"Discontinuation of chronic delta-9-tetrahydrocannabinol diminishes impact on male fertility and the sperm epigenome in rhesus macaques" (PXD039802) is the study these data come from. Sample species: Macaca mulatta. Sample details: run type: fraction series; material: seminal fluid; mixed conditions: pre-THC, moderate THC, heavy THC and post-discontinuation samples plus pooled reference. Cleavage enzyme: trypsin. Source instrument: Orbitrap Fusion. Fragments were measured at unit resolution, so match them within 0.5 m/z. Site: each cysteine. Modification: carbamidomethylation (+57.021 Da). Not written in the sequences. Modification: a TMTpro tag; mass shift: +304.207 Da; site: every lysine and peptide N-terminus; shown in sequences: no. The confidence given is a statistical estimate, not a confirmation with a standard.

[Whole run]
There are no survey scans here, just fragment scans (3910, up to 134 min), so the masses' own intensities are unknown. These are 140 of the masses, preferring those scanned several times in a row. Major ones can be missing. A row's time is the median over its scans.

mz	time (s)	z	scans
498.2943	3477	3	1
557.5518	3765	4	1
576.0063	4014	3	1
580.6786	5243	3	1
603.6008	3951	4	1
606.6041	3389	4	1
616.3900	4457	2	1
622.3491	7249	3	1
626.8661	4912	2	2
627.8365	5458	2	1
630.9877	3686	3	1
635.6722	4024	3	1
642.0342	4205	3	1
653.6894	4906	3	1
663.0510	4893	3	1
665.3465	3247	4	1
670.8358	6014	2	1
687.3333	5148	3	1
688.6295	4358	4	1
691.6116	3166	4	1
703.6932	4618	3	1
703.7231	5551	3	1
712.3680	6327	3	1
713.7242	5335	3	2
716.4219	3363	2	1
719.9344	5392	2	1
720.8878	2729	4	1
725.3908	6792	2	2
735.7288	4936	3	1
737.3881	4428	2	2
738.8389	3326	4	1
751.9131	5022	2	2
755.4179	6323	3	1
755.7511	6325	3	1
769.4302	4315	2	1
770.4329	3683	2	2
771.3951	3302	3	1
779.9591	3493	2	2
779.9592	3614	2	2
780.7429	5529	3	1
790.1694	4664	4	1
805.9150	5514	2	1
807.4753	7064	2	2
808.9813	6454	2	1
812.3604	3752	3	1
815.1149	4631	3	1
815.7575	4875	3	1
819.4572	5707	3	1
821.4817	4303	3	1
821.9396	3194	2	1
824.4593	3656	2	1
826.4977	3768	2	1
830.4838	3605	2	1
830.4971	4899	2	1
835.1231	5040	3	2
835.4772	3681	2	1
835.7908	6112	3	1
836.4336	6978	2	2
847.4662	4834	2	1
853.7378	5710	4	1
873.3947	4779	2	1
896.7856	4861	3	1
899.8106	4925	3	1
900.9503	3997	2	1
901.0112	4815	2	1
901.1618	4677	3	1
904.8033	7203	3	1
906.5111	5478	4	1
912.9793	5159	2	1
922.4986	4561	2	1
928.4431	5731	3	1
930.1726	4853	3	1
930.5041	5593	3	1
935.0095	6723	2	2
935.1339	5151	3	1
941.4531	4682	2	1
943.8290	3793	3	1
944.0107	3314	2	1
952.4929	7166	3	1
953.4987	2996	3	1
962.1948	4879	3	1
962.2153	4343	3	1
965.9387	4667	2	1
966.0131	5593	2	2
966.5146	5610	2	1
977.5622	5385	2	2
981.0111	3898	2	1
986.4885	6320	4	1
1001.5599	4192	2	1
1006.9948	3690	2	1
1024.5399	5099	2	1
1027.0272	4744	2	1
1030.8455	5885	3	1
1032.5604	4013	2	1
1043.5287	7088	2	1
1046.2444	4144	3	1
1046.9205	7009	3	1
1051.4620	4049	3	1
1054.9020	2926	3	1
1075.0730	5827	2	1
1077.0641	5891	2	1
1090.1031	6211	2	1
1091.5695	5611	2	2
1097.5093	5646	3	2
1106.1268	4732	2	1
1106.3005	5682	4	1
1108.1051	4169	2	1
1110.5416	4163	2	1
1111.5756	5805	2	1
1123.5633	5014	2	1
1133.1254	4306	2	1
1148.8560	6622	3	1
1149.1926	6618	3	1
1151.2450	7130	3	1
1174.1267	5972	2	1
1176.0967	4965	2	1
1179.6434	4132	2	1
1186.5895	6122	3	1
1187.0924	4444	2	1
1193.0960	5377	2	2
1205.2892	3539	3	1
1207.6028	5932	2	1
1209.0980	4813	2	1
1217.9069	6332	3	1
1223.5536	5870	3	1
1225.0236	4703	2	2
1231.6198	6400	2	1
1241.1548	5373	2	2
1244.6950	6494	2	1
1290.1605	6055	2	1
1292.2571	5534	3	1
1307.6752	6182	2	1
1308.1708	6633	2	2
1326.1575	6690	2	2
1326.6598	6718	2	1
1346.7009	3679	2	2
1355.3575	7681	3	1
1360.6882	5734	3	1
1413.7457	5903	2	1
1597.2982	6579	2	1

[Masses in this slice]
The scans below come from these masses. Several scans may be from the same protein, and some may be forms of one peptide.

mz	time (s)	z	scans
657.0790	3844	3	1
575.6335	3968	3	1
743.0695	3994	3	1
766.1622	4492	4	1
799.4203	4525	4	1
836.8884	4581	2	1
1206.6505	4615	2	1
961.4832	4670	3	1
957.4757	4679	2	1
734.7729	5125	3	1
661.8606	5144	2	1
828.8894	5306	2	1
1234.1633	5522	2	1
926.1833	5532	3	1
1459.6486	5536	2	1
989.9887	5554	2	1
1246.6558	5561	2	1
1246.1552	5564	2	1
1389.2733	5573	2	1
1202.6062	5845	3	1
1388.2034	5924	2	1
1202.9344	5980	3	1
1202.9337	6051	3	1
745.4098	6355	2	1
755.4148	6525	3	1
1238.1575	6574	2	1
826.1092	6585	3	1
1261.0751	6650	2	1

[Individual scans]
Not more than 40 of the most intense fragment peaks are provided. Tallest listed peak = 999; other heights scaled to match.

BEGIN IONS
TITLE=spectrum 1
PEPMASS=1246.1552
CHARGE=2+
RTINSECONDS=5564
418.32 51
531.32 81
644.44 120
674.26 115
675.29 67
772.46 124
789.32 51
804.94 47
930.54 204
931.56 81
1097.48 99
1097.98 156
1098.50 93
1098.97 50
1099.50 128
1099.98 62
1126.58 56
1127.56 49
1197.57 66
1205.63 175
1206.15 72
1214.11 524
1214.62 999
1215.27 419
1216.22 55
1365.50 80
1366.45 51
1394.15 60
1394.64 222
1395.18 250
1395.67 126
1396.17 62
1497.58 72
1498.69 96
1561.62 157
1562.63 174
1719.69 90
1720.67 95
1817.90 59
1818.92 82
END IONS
Rank 1: ILLQGTPVAQM[+15.9949]TEDAIDAER
Match confidence: fairly high
Not ruled out: none
Annotated peaks: y6 at 674.26 | y7 +D at 789.32 | y12 at 1365.50 | y14 +PV at 1561.62 | y16 +GT at 1719.69 | b1 +I at 418.32 | b2 +L at 531.32 | b3 +L at 644.44 | b4 +Q at 772.46 | b6 +GT at 930.54 | b8 +PV at 1126.58 | b9 +A at 1197.57 | b14 at 1817.90 | y6 M+1 at 675.29 | b6 M+1 at 931.56 | b8 M+1 at 1127.56 | y12 M+1 at 1366.45 | y14 M+1 at 1562.63 | y16 M+1 at 1720.67 | b14 M+1 at 1818.92

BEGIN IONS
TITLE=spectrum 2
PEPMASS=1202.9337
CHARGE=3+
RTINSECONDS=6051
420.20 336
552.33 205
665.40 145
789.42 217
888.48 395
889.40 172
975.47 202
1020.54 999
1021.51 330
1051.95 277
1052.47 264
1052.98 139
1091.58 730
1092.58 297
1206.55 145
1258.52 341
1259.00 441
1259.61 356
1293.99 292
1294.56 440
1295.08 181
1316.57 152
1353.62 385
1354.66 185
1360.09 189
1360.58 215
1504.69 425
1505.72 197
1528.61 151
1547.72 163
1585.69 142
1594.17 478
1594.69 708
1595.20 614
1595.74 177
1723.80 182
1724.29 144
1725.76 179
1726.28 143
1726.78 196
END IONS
Rank 1: N[+0.9840]GVNVVSGPIFDYNYDGHFDAPEEITK
Match confidence: medium
Not ruled out: NGVN[+0.9840]VVSGPIFDYNYDGHFDAPEEITK [very low]
The peaks do not settle the modification site.
Annotated peaks for the first candidate: y2 +TK at 552.33 | y3 +I at 665.40 | y6 +PEE at 1020.54 | y7 +A at 1091.58 | y8 +D at 1206.55 | y9 +F at 1353.62 | y11 +GH at 1547.72 | y15^2+ at 1051.95 | y20^2+ at 1316.57 | y21^2+ +S at 1360.58 | y26^2+ at 1594.69 | b1 +N[+0.9840] at 420.20 | b5 at 789.42 | b6 +V at 888.48 | b7 +S at 975.47 | b12 at 1504.69 | b20^2+ at 1259.00 | b21^2+ +A at 1294.56 | b25^2+ at 1528.61 | y26-NH3^2+ or y26-H2O^2+ at 1585.69 | b6 M+1 at 889.40 | y6 M+1 at 1021.51 | y7 M+1 at 1092.58 | y9 M+1 at 1354.66 | b12 M+1 at 1505.72

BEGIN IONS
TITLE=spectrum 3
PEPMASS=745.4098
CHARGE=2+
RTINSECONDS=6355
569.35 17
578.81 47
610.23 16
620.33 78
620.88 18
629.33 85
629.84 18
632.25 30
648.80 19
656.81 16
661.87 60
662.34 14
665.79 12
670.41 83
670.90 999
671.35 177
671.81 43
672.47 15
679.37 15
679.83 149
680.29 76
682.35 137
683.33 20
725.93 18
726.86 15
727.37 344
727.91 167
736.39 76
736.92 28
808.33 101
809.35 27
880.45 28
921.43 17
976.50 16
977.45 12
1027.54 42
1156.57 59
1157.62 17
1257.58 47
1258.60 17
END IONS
Rank 1: TYLPTFETTI
Match confidence: fairly high
Not ruled out: none
Annotated peaks: y7 at 808.33 | b3 +TYL at 682.35 | b5 +PT at 880.45 | b6 +F at 1027.54 | b7 +E at 1156.57 | b8 +T at 1257.58 | prec-H2O^2+ at 736.39 | b3 M+1 at 683.33 | y7 M+1 at 809.35 | b7 M+1 at 1157.62 | b8 M+1 at 1258.60

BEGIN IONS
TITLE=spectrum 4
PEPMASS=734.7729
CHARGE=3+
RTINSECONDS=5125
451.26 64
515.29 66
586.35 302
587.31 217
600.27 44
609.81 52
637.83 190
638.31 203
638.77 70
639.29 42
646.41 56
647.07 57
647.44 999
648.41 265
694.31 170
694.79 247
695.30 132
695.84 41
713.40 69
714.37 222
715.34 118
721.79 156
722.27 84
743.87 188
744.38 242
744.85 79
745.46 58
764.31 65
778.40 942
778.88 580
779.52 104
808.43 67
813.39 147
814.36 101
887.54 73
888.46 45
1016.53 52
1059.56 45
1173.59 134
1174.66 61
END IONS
Rank 1: TVVVNIENPDGIPVK
Match confidence: fairly high
Not ruled out: none
Annotated peaks: y1 +K at 451.26 | y3 +PV at 647.44 | y7^2+ at 515.29 | b7 at 1059.56 | b8 +N at 1173.59 | b11^2+ +PDG at 721.79 | b12^2+ +I at 778.40 | b3-H2O at 586.35 | y3 M+1 at 648.41 | b8 M+1 at 1174.66

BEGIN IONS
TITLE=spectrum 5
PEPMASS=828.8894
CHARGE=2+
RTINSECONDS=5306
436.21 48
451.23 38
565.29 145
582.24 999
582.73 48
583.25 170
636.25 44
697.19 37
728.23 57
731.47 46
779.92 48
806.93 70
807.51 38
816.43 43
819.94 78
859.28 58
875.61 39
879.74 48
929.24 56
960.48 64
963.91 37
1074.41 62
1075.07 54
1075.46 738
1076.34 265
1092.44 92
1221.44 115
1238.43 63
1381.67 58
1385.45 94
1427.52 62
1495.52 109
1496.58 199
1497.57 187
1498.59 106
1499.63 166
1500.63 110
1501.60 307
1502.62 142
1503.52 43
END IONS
Rank 1: MEYMTDYFPR
Match confidence: high
Not ruled out: none
Annotated peaks: y4 at 582.24 | y5 +D at 697.19 | y7 +MT at 929.24 | y8 +Y at 1092.44 | y9 +E at 1221.44 | b1 +M at 436.21 | b2 +E at 565.29 | b3 +Y at 728.23 | b4 +M at 859.28 | b5 +T at 960.48 | b6 +D at 1075.46 | b7 +Y at 1238.43 | b8 +F at 1385.45 | y8-H2O at 1074.41 | prec-H2O^2+ at 819.94 | b6 M+1 at 1076.34

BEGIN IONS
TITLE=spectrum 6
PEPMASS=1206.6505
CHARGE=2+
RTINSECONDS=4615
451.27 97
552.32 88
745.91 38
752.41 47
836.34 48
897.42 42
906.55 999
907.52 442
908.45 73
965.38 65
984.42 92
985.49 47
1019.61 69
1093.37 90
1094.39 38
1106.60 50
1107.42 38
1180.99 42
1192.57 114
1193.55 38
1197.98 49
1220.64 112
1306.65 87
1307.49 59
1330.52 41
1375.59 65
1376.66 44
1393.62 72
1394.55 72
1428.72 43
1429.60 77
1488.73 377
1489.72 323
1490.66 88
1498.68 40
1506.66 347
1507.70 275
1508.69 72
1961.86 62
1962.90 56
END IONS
Rank 1: EICEEQVNSLPGSITK
Match confidence: high
Not ruled out: none
Annotated peaks: y1 +K at 451.27 | y2 +T at 552.32 | y4 +SI at 752.41 | y6 +PG at 906.55 | y7 +L at 1019.61 | y8 +S at 1106.60 | y9 +N at 1220.64 | b4 at 836.34 | b5 +E at 965.38 | b6 +Q at 1093.37 | b7 +V at 1192.57 | b8 +N at 1306.65 | b9 +S at 1393.62 | b10 +L at 1506.66 | b15 at 1961.86 | b9-H2O at 1375.59 | b10-H2O at 1488.73 | y6 M+1 at 907.52 | b6 M+1 at 1094.39 | y8 M+1 at 1107.42 | b7 M+1 at 1193.55 | b8 M+1 at 1307.49 | b9 M+1 at 1394.55 | b10-H2O M+1 at 1489.72 | b10 M+1 at 1507.70 | b15 M+1 at 1962.90

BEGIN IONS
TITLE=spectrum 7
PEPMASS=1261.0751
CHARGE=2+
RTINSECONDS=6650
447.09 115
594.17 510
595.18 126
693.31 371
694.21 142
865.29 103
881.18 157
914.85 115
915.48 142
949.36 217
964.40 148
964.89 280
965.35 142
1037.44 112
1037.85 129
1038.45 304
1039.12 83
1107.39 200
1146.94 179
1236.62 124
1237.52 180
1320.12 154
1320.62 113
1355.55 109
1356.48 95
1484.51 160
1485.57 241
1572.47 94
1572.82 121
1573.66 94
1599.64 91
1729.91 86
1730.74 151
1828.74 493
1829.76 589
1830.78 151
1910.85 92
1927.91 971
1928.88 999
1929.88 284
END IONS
Rank 1: QCQDLGTFTENMVVFGCPN
Match confidence: high
Not ruled out: none
Annotated peaks: y4 at 447.09 | y5 +F at 594.17 | y9 at 1037.44 | y14 at 1572.82 | b5 at 949.36 | b7 +GT at 1107.39 | b9 +FT at 1355.55 | b10 +E at 1484.51 | b12 +NM at 1729.91 | b13 +V at 1828.74 | b14 +V at 1927.91 | b8-H2O at 1236.62 | b8-NH3 at 1237.52 | y6 or a3 at 693.31 | b14-NH3 or y17-H2O at 1910.85 | y5 M+1 at 595.18 | b9 M+1 at 1356.48 | y14 M+1 at 1573.66 | b13 M+1 at 1829.76

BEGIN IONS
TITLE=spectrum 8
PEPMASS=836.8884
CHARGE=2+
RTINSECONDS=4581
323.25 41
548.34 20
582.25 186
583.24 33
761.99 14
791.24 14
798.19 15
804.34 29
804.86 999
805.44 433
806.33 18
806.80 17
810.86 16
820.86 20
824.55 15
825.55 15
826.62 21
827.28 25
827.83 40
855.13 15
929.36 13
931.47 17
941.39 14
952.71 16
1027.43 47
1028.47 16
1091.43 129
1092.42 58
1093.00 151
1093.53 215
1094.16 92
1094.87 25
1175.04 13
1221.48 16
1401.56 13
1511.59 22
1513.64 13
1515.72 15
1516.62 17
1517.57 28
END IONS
Compared with scan 5, this peptide measures about 16.00 Da heavier. The peaks in common include scan 5's y4. Moved by the same mass: that scan's b6 to 1091.43, b8 to 1401.56.
Rank 1: M[+15.9949]EYMTDYFPR
Match confidence: fairly high
Not ruled out: none
Annotated peaks: y4 at 582.25 | b6 at 1091.43 | b8 +YF at 1401.56 | prec-H2O^2+ at 827.83 | y4 M+1 at 583.24

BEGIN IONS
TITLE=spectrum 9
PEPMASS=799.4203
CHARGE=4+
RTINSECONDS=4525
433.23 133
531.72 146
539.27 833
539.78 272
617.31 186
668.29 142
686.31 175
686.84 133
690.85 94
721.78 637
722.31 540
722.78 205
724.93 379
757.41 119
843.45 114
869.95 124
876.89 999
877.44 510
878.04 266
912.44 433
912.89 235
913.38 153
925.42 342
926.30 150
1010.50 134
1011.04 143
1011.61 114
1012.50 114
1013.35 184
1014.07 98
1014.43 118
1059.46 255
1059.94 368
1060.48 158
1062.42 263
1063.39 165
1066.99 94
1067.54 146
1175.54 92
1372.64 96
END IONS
Rank 1: QKPDGVFQEDAPVIHQEMTGGFR
Match confidence: high
Not ruled out: none
Annotated peaks: y6 at 668.29 | y8 +QE at 925.42 | y9 +H at 1062.42 | y9^2+ at 531.72 | y10 +I at 1175.54 | y12^2+ +PV at 686.31 | y13^2+ +A at 721.78 | y19^2+ at 1059.94 | b1 +Q at 433.23 | b4^2+ +KPD at 539.27 | b6^2+ +GV at 617.31 | b7^2+ +F at 690.85 | b10^2+ +QED at 876.89 | b11^2+ +A at 912.44 | b13^2+ +PV at 1011.04 | b14^2+ +I at 1067.54 | y22-H2O^2+ at 1372.64 | y8 M+1 at 926.30 | y9 M+1 at 1063.39

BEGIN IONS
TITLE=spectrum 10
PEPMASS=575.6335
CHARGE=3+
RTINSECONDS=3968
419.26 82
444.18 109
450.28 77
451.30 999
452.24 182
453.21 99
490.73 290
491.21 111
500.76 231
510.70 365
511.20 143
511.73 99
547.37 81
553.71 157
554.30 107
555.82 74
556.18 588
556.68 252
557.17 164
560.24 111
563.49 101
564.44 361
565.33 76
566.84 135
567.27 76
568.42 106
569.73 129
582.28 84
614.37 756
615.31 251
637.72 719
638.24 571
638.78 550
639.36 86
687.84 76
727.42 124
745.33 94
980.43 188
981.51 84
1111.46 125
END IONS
Rank 1: TEDLGCMYK
Match confidence: high
Not ruled out: none
Annotated peaks: y1 +K at 451.30 | y2 +Y at 614.37 | y3 +M at 745.33 | b6 at 980.43 | b6^2+ at 490.73 | b7 +M at 1111.46 | b7^2+ at 556.18 | b8^2+ +Y at 637.72 | y3-H2O at 727.42 | b7-H2O^2+ at 547.37 | prec-H2O^3+ at 569.73 | y1 M+1 at 452.24 | y2 M+1 at 615.31 | b6 M+1 at 981.51

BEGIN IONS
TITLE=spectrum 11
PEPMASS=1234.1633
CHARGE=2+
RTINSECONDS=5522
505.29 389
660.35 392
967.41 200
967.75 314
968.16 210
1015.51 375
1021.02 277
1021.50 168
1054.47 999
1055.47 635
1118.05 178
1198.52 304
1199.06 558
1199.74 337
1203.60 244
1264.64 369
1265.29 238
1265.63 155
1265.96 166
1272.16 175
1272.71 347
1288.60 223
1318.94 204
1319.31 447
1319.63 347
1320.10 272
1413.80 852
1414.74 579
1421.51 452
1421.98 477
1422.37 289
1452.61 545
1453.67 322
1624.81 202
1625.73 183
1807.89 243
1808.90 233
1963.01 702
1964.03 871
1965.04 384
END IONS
Rank 1: TVPQLGDTSPLPPTVPDCLR
Match confidence: fairly high
Not ruled out: none
Annotated peaks: y5 at 660.35 | y9 at 1054.47 | y11 +PL at 1264.64 | y13 +TS at 1452.61 | y15 +GD at 1624.81 | y18 +PQL at 1963.01 | b2 +TV at 505.29 | b7 at 1015.51 | b9 +TS at 1203.60 | b11 +PL at 1413.80 | b15 at 1807.89 | y9 M+1 at 1055.47 | b11 M+1 at 1414.74 | y13 M+1 at 1453.67 | y15 M+1 at 1625.73 | b15 M+1 at 1808.90 | y18 M+1 at 1964.03

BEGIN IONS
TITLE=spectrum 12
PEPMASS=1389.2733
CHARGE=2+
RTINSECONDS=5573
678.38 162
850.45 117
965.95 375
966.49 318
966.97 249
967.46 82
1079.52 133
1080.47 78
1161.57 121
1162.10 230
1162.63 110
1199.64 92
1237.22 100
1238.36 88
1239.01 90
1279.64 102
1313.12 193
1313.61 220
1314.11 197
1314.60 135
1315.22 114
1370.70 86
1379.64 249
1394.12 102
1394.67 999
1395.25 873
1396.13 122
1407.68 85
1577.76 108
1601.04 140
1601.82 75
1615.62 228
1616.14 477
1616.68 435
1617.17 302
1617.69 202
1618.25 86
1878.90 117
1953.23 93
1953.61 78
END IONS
Rank 1: VPVAVQGEDAVQSLTQGDGVAK with an M+1 precursor
Match confidence: fairly high
Not ruled out: none
Annotated peaks: y4 at 678.38 | y6 +GD at 850.45 | y8 +TQ at 1079.52 | y10 +SL at 1279.64 | y11 +Q at 1407.68 | y13 +AV at 1577.76 | y16 +GED at 1878.90 | b9 at 1199.64 | prec-H2O^2+ at 1379.64 | y8 M+1 at 1080.47

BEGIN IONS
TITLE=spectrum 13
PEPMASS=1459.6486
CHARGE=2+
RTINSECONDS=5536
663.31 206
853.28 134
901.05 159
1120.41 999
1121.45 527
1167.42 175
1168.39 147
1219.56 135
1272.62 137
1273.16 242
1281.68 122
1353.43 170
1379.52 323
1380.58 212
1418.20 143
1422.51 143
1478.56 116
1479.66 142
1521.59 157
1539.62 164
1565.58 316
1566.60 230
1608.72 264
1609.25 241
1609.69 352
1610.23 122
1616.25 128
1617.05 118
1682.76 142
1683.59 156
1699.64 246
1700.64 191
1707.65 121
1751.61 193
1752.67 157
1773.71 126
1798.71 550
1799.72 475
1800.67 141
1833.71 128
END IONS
Rank 1: SDCGEWQWSVCVPTSGDCGLGTR
Match confidence: fairly high
Not ruled out: none
Annotated peaks: y6 at 663.31 | y11 at 1120.41 | y12 +V at 1219.56 | y13 +C at 1379.52 | y14 +V at 1478.56 | y15 +S at 1565.58 | y16 +W at 1751.61 | b5 at 853.28 | b7 +WQ at 1167.42 | b8 +W at 1353.43 | b10 +SV at 1539.62 | b11 +C at 1699.64 | b12 +V at 1798.71 | b9-H2O at 1422.51 | b10-H2O at 1521.59 | y11 M+1 at 1121.45 | b7 M+1 at 1168.39 | y13 M+1 at 1380.58 | y15 M+1 at 1566.60 | b11 M+1 at 1700.64 | y16 M+1 at 1752.67 | b12 M+1 at 1799.72

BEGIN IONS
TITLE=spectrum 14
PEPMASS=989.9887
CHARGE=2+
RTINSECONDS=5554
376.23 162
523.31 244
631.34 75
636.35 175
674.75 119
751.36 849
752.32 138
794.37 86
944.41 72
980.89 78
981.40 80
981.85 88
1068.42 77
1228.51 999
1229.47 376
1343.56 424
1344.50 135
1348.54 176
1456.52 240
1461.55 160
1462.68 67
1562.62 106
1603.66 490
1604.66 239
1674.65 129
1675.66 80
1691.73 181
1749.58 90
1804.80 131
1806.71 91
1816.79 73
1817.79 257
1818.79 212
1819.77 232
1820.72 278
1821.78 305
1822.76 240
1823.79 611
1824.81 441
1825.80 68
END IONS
Rank 1: AFLDCCNYITELR
Match confidence: high
Not ruled out: none
Annotated peaks: y5 at 631.34 | y6 +Y at 794.37 | y8 +CN at 1068.42 | y9 +C at 1228.51 | y10 +D at 1343.56 | y11 +L at 1456.52 | y12 +F at 1603.66 | b1 +A at 376.23 | b2 +F at 523.31 | b3 +L at 636.35 | b4 +D at 751.36 | b8 at 1348.54 | b9 +I at 1461.55 | b10 +T at 1562.62 | b11 +E at 1691.73 | b12 +L at 1804.80 | b11-NH3 at 1674.65 | prec-H2O^2+ at 980.89 | b4 M+1 at 752.32 | y9 M+1 at 1229.47 | y10 M+1 at 1344.50 | b9 M+1 at 1462.68 | y12 M+1 at 1604.66 | b11-NH3 M+1 at 1675.66

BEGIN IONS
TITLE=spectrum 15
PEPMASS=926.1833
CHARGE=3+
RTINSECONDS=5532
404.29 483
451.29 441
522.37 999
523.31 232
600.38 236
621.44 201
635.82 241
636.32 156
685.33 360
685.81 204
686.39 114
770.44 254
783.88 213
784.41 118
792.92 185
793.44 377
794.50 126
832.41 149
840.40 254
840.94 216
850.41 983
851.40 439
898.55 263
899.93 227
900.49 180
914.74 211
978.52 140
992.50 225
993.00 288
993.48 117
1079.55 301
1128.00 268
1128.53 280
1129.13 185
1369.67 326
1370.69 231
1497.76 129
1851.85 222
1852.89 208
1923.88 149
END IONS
Rank 1: VPVAVQGEDAVQSLTQGDGVAK
Match confidence: high
Not ruled out: none
Annotated peaks: y1 +K at 451.29 | y2 +A at 522.37 | y3 +V at 621.44 | y5 +DG at 793.44 | y6 +G at 850.41 | y7 +Q at 978.52 | y8 +T at 1079.55 | b1 +V at 404.29 | b3 +PV at 600.38 | b5 +AV at 770.44 | b6 +Q at 898.55 | b10^2+ at 635.82 | b11 +V at 1369.67 | b11^2+ at 685.33 | b12 +Q at 1497.76 | b13^2+ +S at 792.92 | b15^2+ +LT at 899.93 | b17^2+ +QG at 993.00 | b20^2+ +DGV at 1128.53 | y6-H2O at 832.41 | b13-H2O^2+ at 783.88 | b14-H2O^2+ at 840.40 | y2 M+1 at 523.31 | y5 M+1 at 794.50 | y6 M+1 at 851.40 | b11 M+1 at 1370.69

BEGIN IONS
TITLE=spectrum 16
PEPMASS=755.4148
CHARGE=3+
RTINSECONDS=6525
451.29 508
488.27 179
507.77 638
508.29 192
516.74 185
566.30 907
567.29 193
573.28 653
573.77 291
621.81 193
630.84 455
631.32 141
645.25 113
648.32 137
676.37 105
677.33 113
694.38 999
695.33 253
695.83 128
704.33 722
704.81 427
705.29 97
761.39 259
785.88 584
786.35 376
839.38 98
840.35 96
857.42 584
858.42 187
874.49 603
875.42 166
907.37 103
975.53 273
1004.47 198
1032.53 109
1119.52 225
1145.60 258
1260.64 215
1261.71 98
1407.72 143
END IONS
Rank 1: DVELLTGLDFYQDK
Match confidence: high
Not ruled out: none
Annotated peaks: y1 +K at 451.29 | y2 +D at 566.30 | y3 +Q at 694.38 | y4 +Y at 857.42 | y5 +F at 1004.47 | y6 +D at 1119.52 | y8^2+ +GL at 645.25 | y9^2+ +T at 695.83 | b3 +DVE at 648.32 | b4 +L at 761.39 | b5 +L at 874.49 | b6 +T at 975.53 | b6^2+ at 488.27 | b7 +G at 1032.53 | b7^2+ at 516.74 | b8 +L at 1145.60 | b8^2+ at 573.28 | b9 +D at 1260.64 | b9^2+ at 630.84 | b10 +F at 1407.72 | b10^2+ at 704.33 | b11^2+ +Y at 785.88 | b13^2+ +QD at 907.37 | y3-H2O at 676.37 | y3-NH3 at 677.33 | y4-H2O at 839.38 | b7-H2O^2+ at 507.77 | b9-H2O^2+ at 621.81 | y2 M+1 at 567.29 | y3 M+1 at 695.33 | y4 M+1 at 858.42 | b5 M+1 at 875.42 | b9 M+1 at 1261.71

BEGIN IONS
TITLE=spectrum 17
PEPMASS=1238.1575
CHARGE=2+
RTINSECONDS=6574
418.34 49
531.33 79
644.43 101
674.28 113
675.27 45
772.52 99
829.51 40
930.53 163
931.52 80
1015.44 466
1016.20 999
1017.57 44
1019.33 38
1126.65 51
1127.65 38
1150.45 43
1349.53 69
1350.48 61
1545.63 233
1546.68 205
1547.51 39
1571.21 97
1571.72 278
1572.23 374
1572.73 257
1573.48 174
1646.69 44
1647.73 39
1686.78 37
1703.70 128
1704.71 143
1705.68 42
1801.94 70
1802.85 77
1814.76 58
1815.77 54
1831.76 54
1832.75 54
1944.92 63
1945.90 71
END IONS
Against scan 1, the neutral mass is about 16.00 Da lighter. Recurring here: scan 1's b1, b2, b3, b4, b6, b8 and y6. Moved by the same mass: scan 1's b14 to 1801.94, y12 to 1349.53, y14 to 1545.63, y16 to 1703.70.
Rank 1: ILLQGTPVAQMTEDAIDAER
Match confidence: high
Not ruled out: none
Annotated peaks: y6 at 674.28 | y9 +TED at 1019.33 | y10 +M at 1150.45 | y12 +AQ at 1349.53 | y14 +PV at 1545.63 | y15 +T at 1646.69 | y16 +G at 1703.70 | y17 +Q at 1831.76 | y18 +L at 1944.92 | b1 +I at 418.34 | b2 +L at 531.33 | b3 +L at 644.43 | b4 +Q at 772.52 | b5 +G at 829.51 | b6 +T at 930.53 | b8 +PV at 1126.65 | b14 at 1801.94 | y17-NH3 at 1814.76 | b6 M+1 at 931.52 | b8 M+1 at 1127.65 | y12 M+1 at 1350.48 | y14 M+1 at 1546.68 | y15 M+1 at 1647.73 | y16 M+1 at 1704.71 | b14 M+1 at 1802.85 | y17-NH3 M+1 at 1815.77 | y17 M+1 at 1832.75 | y18 M+1 at 1945.90

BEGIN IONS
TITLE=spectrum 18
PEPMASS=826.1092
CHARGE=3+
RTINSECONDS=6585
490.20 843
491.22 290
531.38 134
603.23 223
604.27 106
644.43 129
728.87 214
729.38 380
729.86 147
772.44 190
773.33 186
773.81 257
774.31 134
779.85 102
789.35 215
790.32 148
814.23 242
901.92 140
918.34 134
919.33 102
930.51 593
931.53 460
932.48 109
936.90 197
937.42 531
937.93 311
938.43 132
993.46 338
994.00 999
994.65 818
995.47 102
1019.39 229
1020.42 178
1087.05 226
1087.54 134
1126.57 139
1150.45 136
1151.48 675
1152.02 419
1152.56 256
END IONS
Rank 1: ILLQGTPVAQMTEDAIDAER with an M+1 precursor
Match confidence: medium
Not ruled out: ILLQGTPVAQ[+0.9840]MTEDAIDAER [very low]
Deamidation and a 13C precursor both add about 1 Da.
Annotated peaks for the first candidate: y4 at 490.20 | y5 +I at 603.23 | y7 +DA at 789.35 | y8 +E at 918.34 | y9 +T at 1019.39 | y10 +M at 1150.45 | y14^2+ at 773.81 | b2 +IL at 531.38 | b3 +L at 644.43 | b4 +Q at 772.44 | b6 +GT at 930.51 | b8 +PV at 1126.57 | b11^2+ +AQM at 729.38 | b12^2+ +T at 779.85 | b14^2+ +ED at 901.92 | b15^2+ +A at 937.42 | b16^2+ +I at 994.00 | b18^2+ +DA at 1087.05 | b19^2+ +E at 1151.48 | y4 M+1 at 491.22 | y5 M+1 at 604.27 | y9 M+1 at 1020.42

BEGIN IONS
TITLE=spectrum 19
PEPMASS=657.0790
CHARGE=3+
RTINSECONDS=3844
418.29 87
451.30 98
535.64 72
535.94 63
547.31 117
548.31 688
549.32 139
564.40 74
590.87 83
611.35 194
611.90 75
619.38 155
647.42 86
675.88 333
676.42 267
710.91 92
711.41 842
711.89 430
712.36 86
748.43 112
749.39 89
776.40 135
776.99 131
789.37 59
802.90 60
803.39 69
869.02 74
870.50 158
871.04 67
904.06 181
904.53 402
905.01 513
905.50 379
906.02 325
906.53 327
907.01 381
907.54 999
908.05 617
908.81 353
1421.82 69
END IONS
Rank 1: IEELKEAPK
Match confidence: high
Not ruled out: none
Annotated peaks: y1 +K at 451.30 | y2 +P at 548.31 | y3 +A at 619.38 | y4 +E at 748.43 | y5^2+ +K at 590.87 | y6^2+ +L at 647.42 | y8^2+ +EE at 776.40 | b1 +I at 418.29 | b2 +E at 547.31 | b4 +EL at 789.37 | b5^2+ +K at 611.35 | b6^2+ +E at 675.88 | b7 +A at 1421.82 | b7^2+ at 711.41 | y2 M+1 at 549.32

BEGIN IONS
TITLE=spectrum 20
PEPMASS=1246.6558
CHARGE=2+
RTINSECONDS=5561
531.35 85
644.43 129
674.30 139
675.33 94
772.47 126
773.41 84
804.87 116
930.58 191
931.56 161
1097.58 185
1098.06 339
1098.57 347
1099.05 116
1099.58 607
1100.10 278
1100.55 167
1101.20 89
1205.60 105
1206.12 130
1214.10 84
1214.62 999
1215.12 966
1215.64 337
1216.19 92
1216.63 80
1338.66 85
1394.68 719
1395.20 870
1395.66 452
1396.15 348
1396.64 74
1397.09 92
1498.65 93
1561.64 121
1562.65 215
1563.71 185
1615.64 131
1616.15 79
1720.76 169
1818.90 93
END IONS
Rank 1: ILLQGTPVAQM[+15.9949]TEDAIDAER with an M+1 precursor
Match confidence: low
Not ruled out: ILLQGTPVAQ[+0.9840]M[+15.9949]TEDAIDAER [very low]
Deamidation and a 13C precursor both add about 1 Da.
Annotated peaks for the first candidate: y6 at 674.30 | y14 at 1561.64 | b2 +IL at 531.35 | b3 +L at 644.43 | b4 +Q at 772.47 | b6 +GT at 930.58

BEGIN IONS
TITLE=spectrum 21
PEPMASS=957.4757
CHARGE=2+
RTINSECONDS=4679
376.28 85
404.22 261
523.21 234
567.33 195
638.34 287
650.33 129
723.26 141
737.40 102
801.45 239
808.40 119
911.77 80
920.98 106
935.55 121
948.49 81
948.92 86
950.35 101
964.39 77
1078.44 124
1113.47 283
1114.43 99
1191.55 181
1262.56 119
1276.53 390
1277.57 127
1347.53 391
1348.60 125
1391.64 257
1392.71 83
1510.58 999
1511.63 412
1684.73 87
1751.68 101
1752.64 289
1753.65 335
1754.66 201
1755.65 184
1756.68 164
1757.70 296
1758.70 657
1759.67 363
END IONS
Rank 1: VYAYYNLAESCTR
Match confidence: high
Not ruled out: none
Annotated peaks: y4 at 523.21 | y6 +AE at 723.26 | y8 +NL at 950.35 | y9 +Y at 1113.47 | y10 +Y at 1276.53 | y11 +A at 1347.53 | y12 +Y at 1510.58 | b1 +V at 404.22 | b2 +Y at 567.33 | b3 +A at 638.34 | b4 +Y at 801.45 | b5 +Y at 964.39 | b6 +N at 1078.44 | b7 +L at 1191.55 | b8 +A at 1262.56 | b9 +E at 1391.64 | a1 at 376.28 | prec-H2O^2+ at 948.49 | y9 M+1 at 1114.43 | y10 M+1 at 1277.57 | y11 M+1 at 1348.60 | b9 M+1 at 1392.71 | y12 M+1 at 1511.63

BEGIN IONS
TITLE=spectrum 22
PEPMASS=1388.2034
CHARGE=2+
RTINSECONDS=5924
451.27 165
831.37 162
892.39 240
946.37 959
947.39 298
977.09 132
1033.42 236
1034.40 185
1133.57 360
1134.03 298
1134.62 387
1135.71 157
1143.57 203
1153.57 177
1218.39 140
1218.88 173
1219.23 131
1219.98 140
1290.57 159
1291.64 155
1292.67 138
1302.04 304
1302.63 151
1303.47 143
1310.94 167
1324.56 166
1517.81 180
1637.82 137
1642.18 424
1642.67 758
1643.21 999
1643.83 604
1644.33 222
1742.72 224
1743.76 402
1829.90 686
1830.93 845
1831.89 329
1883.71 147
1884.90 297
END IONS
Rank 1: AYYEN[+0.9840]SPQQVFSTEFEVK
Match confidence: fairly high
Not ruled out: none
Annotated peaks: y1 +K at 451.27 | y7 at 1143.57 | y8 +F at 1290.57 | y10 +QV at 1517.81 | y13 +SPQ at 1829.90 | b4 at 831.37 | b5 +N[+0.9840] at 946.37 | b6 +S at 1033.42 | b5 M+1 at 947.39 | b6 M+1 at 1034.40 | y8 M+1 at 1291.64 | y13 M+1 at 1830.93

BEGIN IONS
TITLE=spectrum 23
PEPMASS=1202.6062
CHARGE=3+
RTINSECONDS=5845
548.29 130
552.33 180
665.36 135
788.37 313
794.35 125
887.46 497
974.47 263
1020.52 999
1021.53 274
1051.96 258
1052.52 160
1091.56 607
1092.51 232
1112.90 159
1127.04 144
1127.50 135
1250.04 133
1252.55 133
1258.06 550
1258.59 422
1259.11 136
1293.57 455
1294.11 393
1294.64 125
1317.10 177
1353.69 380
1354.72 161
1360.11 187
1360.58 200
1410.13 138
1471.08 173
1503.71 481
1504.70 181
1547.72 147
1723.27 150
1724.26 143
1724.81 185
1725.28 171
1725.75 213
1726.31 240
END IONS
Rank 1: NGVNVVSGPIFDYNYDGHFDAPEEITK
Match confidence: fairly high
Not ruled out: none
Annotated peaks: y2 +TK at 552.33 | y3 +I at 665.36 | y4 +E at 794.35 | y6 +PE at 1020.52 | y7 +A at 1091.56 | y9 +FD at 1353.69 | y11 +GH at 1547.72 | y15^2+ at 1051.96 | y20^2+ at 1317.10 | y21^2+ +S at 1360.58 | y22^2+ +V at 1410.13 | b5 at 788.37 | b6 +V at 887.46 | b7 +S at 974.47 | b12 at 1503.71 | b18^2+ at 1127.04 | b20^2+ +FD at 1258.06 | b21^2+ +A at 1293.57 | b24^2+ +PEE at 1471.08 | y6 M+1 at 1021.53 | y7 M+1 at 1092.51 | y9 M+1 at 1354.72 | b12 M+1 at 1504.70

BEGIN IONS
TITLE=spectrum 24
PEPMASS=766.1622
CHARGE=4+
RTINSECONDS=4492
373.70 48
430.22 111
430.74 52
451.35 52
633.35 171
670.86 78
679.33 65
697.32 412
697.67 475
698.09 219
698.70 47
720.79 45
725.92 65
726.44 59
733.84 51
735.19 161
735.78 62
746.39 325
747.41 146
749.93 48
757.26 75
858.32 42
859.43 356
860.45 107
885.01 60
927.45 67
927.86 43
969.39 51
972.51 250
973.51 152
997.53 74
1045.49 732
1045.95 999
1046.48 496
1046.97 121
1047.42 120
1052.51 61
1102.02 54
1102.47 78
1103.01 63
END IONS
Rank 1: QAELLLPGAEFHHYVGGPTETHVVR
Match confidence: fairly high
Not ruled out: none
Annotated peaks: y10 at 1052.51 | y13^2+ +HYV at 726.44 | y19^2+ at 1045.95 | y19^3+ at 697.67 | b3 +QAE at 633.35 | b4 +L at 746.39 | b5 +L at 859.43 | b5^2+ at 430.22 | b6 +L at 972.51 | y20^3+ or b18-H2O^3+ at 735.19 | b4 M+1 at 747.41 | b5 M+1 at 860.45 | b6 M+1 at 973.51

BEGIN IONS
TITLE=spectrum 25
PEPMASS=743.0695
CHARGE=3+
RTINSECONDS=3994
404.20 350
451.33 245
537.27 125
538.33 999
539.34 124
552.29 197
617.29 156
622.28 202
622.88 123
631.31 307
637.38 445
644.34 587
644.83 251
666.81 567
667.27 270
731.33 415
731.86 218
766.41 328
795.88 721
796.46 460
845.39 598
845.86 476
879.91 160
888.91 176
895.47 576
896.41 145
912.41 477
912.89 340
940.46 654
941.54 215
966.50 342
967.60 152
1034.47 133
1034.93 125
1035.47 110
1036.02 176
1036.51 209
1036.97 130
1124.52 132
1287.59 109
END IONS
Rank 1: VPFYEPSHAEEVSK
Match confidence: high
Not ruled out: none
Annotated peaks: y1 +K at 451.33 | y2 +S at 538.33 | y3 +V at 637.38 | y4 +E at 766.41 | y5 +E at 895.47 | y6 +A at 966.50 | y7^2+ +H at 552.29 | y9 +PS at 1287.59 | y9^2+ at 644.34 | y13^2+ at 912.41 | b1 +V at 404.20 | b5 at 940.46 | b7 +PS at 1124.52 | b8^2+ +H at 631.31 | b9^2+ +A at 666.81 | b10^2+ +E at 731.33 | b11^2+ +E at 795.88 | b12^2+ +V at 845.39 | b13^2+ +S at 888.91 | b8-H2O^2+ at 622.28 | b13-H2O^2+ at 879.91 | y2 M+1 at 539.34 | y5 M+1 at 896.41 | b5 M+1 at 941.54 | y6 M+1 at 967.60

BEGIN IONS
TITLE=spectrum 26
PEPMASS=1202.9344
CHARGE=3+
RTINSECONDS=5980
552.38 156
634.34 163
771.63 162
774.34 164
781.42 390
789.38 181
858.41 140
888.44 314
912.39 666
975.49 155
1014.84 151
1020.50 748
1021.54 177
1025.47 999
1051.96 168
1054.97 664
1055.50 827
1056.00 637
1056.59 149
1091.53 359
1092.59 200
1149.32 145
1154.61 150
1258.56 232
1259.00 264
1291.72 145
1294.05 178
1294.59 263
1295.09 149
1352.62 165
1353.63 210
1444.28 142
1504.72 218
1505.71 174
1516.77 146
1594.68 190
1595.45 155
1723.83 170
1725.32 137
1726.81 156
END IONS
Rank 1: N[+0.9840]GVNVVSGPIFDYNYDGHFDAPEEITK
Match confidence: low
Not ruled out: NGVN[+0.9840]VVSGPIFDYNYDGHFDAPEEITK [low]
The peaks do not settle the modification site.
Annotated peaks for the first candidate: y2 +TK at 552.38 | y6 at 1020.50 | y7 +A at 1091.53 | y9 +FD at 1353.63 | y11^2+ +GH at 774.34 | y15^2+ at 1051.96 | y26^2+ at 1594.68 | b5 at 789.38 | b6 +V at 888.44 | b7 +S at 975.49 | b12 at 1504.72 | b20^2+ at 1259.00 | b21^2+ +A at 1294.59 | y6 M+1 at 1021.54 | y7 M+1 at 1092.59 | b12 M+1 at 1505.71

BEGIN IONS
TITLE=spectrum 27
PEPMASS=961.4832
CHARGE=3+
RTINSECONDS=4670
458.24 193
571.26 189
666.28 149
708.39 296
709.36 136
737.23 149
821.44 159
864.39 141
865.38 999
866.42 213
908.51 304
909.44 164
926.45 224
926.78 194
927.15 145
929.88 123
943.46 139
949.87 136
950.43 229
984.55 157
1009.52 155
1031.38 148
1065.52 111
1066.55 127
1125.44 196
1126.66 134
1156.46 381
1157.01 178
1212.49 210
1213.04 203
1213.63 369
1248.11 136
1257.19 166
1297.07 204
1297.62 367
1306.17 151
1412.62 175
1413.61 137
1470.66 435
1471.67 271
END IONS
Rank 1: TMEAQPYSTVGNSNNYLHLSVPR
Match confidence: high
Not ruled out: none
Annotated peaks: y4 at 458.24 | y5 +L at 571.26 | y6 +H at 708.39 | y7 +L at 821.44 | y8 +Y at 984.55 | y13 at 1470.66 | y18^2+ at 1009.52 | b3 +TME at 666.28 | b4 +A at 737.23 | b5 +Q at 865.38 | b7 +PY at 1125.44 | b10 +STV at 1412.62 | b15^2+ at 950.43 | b16^2+ +Y at 1031.38 | b18^2+ +LH at 1156.46 | b19^2+ +L at 1213.04 | b21^2+ +SV at 1306.17 | b21-H2O^2+ at 1297.07 | b8 or y10 at 1212.49 | b5 M+1 at 866.42 | y13 M+1 at 1471.67

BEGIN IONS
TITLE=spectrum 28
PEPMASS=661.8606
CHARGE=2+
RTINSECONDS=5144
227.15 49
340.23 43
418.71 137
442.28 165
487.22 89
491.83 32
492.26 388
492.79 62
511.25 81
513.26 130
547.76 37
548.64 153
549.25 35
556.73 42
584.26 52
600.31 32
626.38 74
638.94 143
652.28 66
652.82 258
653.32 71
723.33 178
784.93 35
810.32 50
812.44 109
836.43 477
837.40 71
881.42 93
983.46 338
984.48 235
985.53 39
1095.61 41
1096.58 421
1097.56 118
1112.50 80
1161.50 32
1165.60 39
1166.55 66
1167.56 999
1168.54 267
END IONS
Rank 1: SMEAIFLAH
Match confidence: high
Not ruled out: none
Annotated peaks: y2 +AH at 227.15 | y3 +L at 340.23 | y4 +F at 487.22 | y5 +I at 600.31 | b3 +SME at 652.28 | b4 +A at 723.33 | b5 +I at 836.43 | b6 +F at 983.46 | b7 +L at 1096.58 | b8 +A at 1167.56 | prec-H2O^2+ at 652.82 | b5 M+1 at 837.40 | b6 M+1 at 984.48 | b7 M+1 at 1097.56 | b8 M+1 at 1168.54

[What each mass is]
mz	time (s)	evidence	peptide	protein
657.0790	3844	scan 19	IEELKEAPK	Complement C3 (H9EXI6)
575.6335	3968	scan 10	TEDLGCMYK	CUL3
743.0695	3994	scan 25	VPFYEPSHAEEVSK	Ectonucleotide pyrophosphatase/phosphodiesterase family member 3 (G7MQD3)
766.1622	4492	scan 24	QAELLLPGAEFHHYVGGPTETHVVR	TPP1
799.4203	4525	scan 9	QKPDGVFQEDAPVIHQEMTGGFR	Complement C3 (H9EXI6)
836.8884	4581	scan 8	M[+15.9949]EYMTDYFPR	Ectonucleotide pyrophosphatase/phosphodiesterase family member 3 (G7MQD3)
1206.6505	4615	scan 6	EICEEQVNSLPGSITK	Complement C3 (H9EXI6)
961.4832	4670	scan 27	TMEAQPYSTVGNSNNYLHLSVPR	Complement C3 (H9EXI6)
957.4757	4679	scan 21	VYAYYNLAESCTR	Complement C3 (H9EXI6)
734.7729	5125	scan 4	TVVVNIENPDGIPVK	Complement C3 (H9EXI6)
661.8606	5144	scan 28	SMEAIFLAH	Ectonucleotide pyrophosphatase/phosphodiesterase family member 3 (G7MQD3)
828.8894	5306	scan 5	MEYMTDYFPR	Ectonucleotide pyrophosphatase/phosphodiesterase family member 3 (G7MQD3)
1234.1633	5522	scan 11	TVPQLGDTSPLPPTVPDCLR	Ectonucleotide pyrophosphatase/phosphodiesterase family member 3 (G7MQD3)
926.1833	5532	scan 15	VPVAVQGEDAVQSLTQGDGVAK	Complement C3 (H9EXI6)
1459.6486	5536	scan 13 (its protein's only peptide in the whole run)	SDCGEWQWSVCVPTSGDCGLGTR	PTN (rests on one peptide)
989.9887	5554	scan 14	AFLDCCNYITELR	Complement C3 (H9EXI6)
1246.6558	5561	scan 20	ILLQGTPVAQM[+15.9949]TEDAIDAER with an M+1 precursor (only a guess)	Complement C3 (H9EXI6), if the peptide is right
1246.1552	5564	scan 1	ILLQGTPVAQM[+15.9949]TEDAIDAER	Complement C3 (H9EXI6)
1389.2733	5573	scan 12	VPVAVQGEDAVQSLTQGDGVAK with an M+1 precursor	Complement C3 (H9EXI6)
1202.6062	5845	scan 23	NGVNVVSGPIFDYNYDGHFDAPEEITK	Ectonucleotide pyrophosphatase/phosphodiesterase family member 3 (G7MQD3)
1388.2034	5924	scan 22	AYYEN[+0.9840]SPQQVFSTEFEVK	Complement C3 (H9EXI6)
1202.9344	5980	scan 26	N[+0.9840]GVNVVSGPIFDYNYDGHFDAPEEITK (only a guess)	Ectonucleotide pyrophosphatase/phosphodiesterase family member 3 (G7MQD3), if the peptide is right
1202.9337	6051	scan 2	N[+0.9840]GVNVVSGPIFDYNYDGHFDAPEEITK (site uncertain)	Ectonucleotide pyrophosphatase/phosphodiesterase family member 3 (G7MQD3)
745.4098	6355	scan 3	TYLPTFETTI	Ectonucleotide pyrophosphatase/phosphodiesterase family member 3 (G7MQD3)
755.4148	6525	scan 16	DVELLTGLDFYQDK	Ectonucleotide pyrophosphatase/phosphodiesterase family member 3 (G7MQD3)
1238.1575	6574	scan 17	ILLQGTPVAQMTEDAIDAER	Complement C3 (H9EXI6)
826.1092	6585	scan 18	ILLQGTPVAQMTEDAIDAER with an M+1 precursor (uncertain)	Complement C3 (H9EXI6)
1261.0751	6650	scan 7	QCQDLGTFTENMVVFGCPN	Complement C3 (H9EXI6)

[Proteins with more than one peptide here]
- Scans 1, 4, 6, 7, 9, 12, 14, 15, 17, 18, 19, 21, 22 and 27: 11 peptides of Complement C3 (C3, H9EXI6). These scans cover residues 162-176, 208-225, 387-408, 440-462, 723-735, 775-783, 980-999, 1112-1134, 1156-1171, 1479-1491 and 1645-1663 of its 1663 residues. Scan 20 may belong here too.
- Scans 2, 3, 5, 8, 11, 16, 23, 25 and 28: 7 peptides of Ectonucleotide pyrophosphatase/phosphodiesterase family member 3 (EGK_15350, G7MQD3). These scans cover residues 383-392, 490-498, 544-557, 646-665, 740-766, 840-853 and 865-874 of its 874 residues. Scan 26 may belong here too.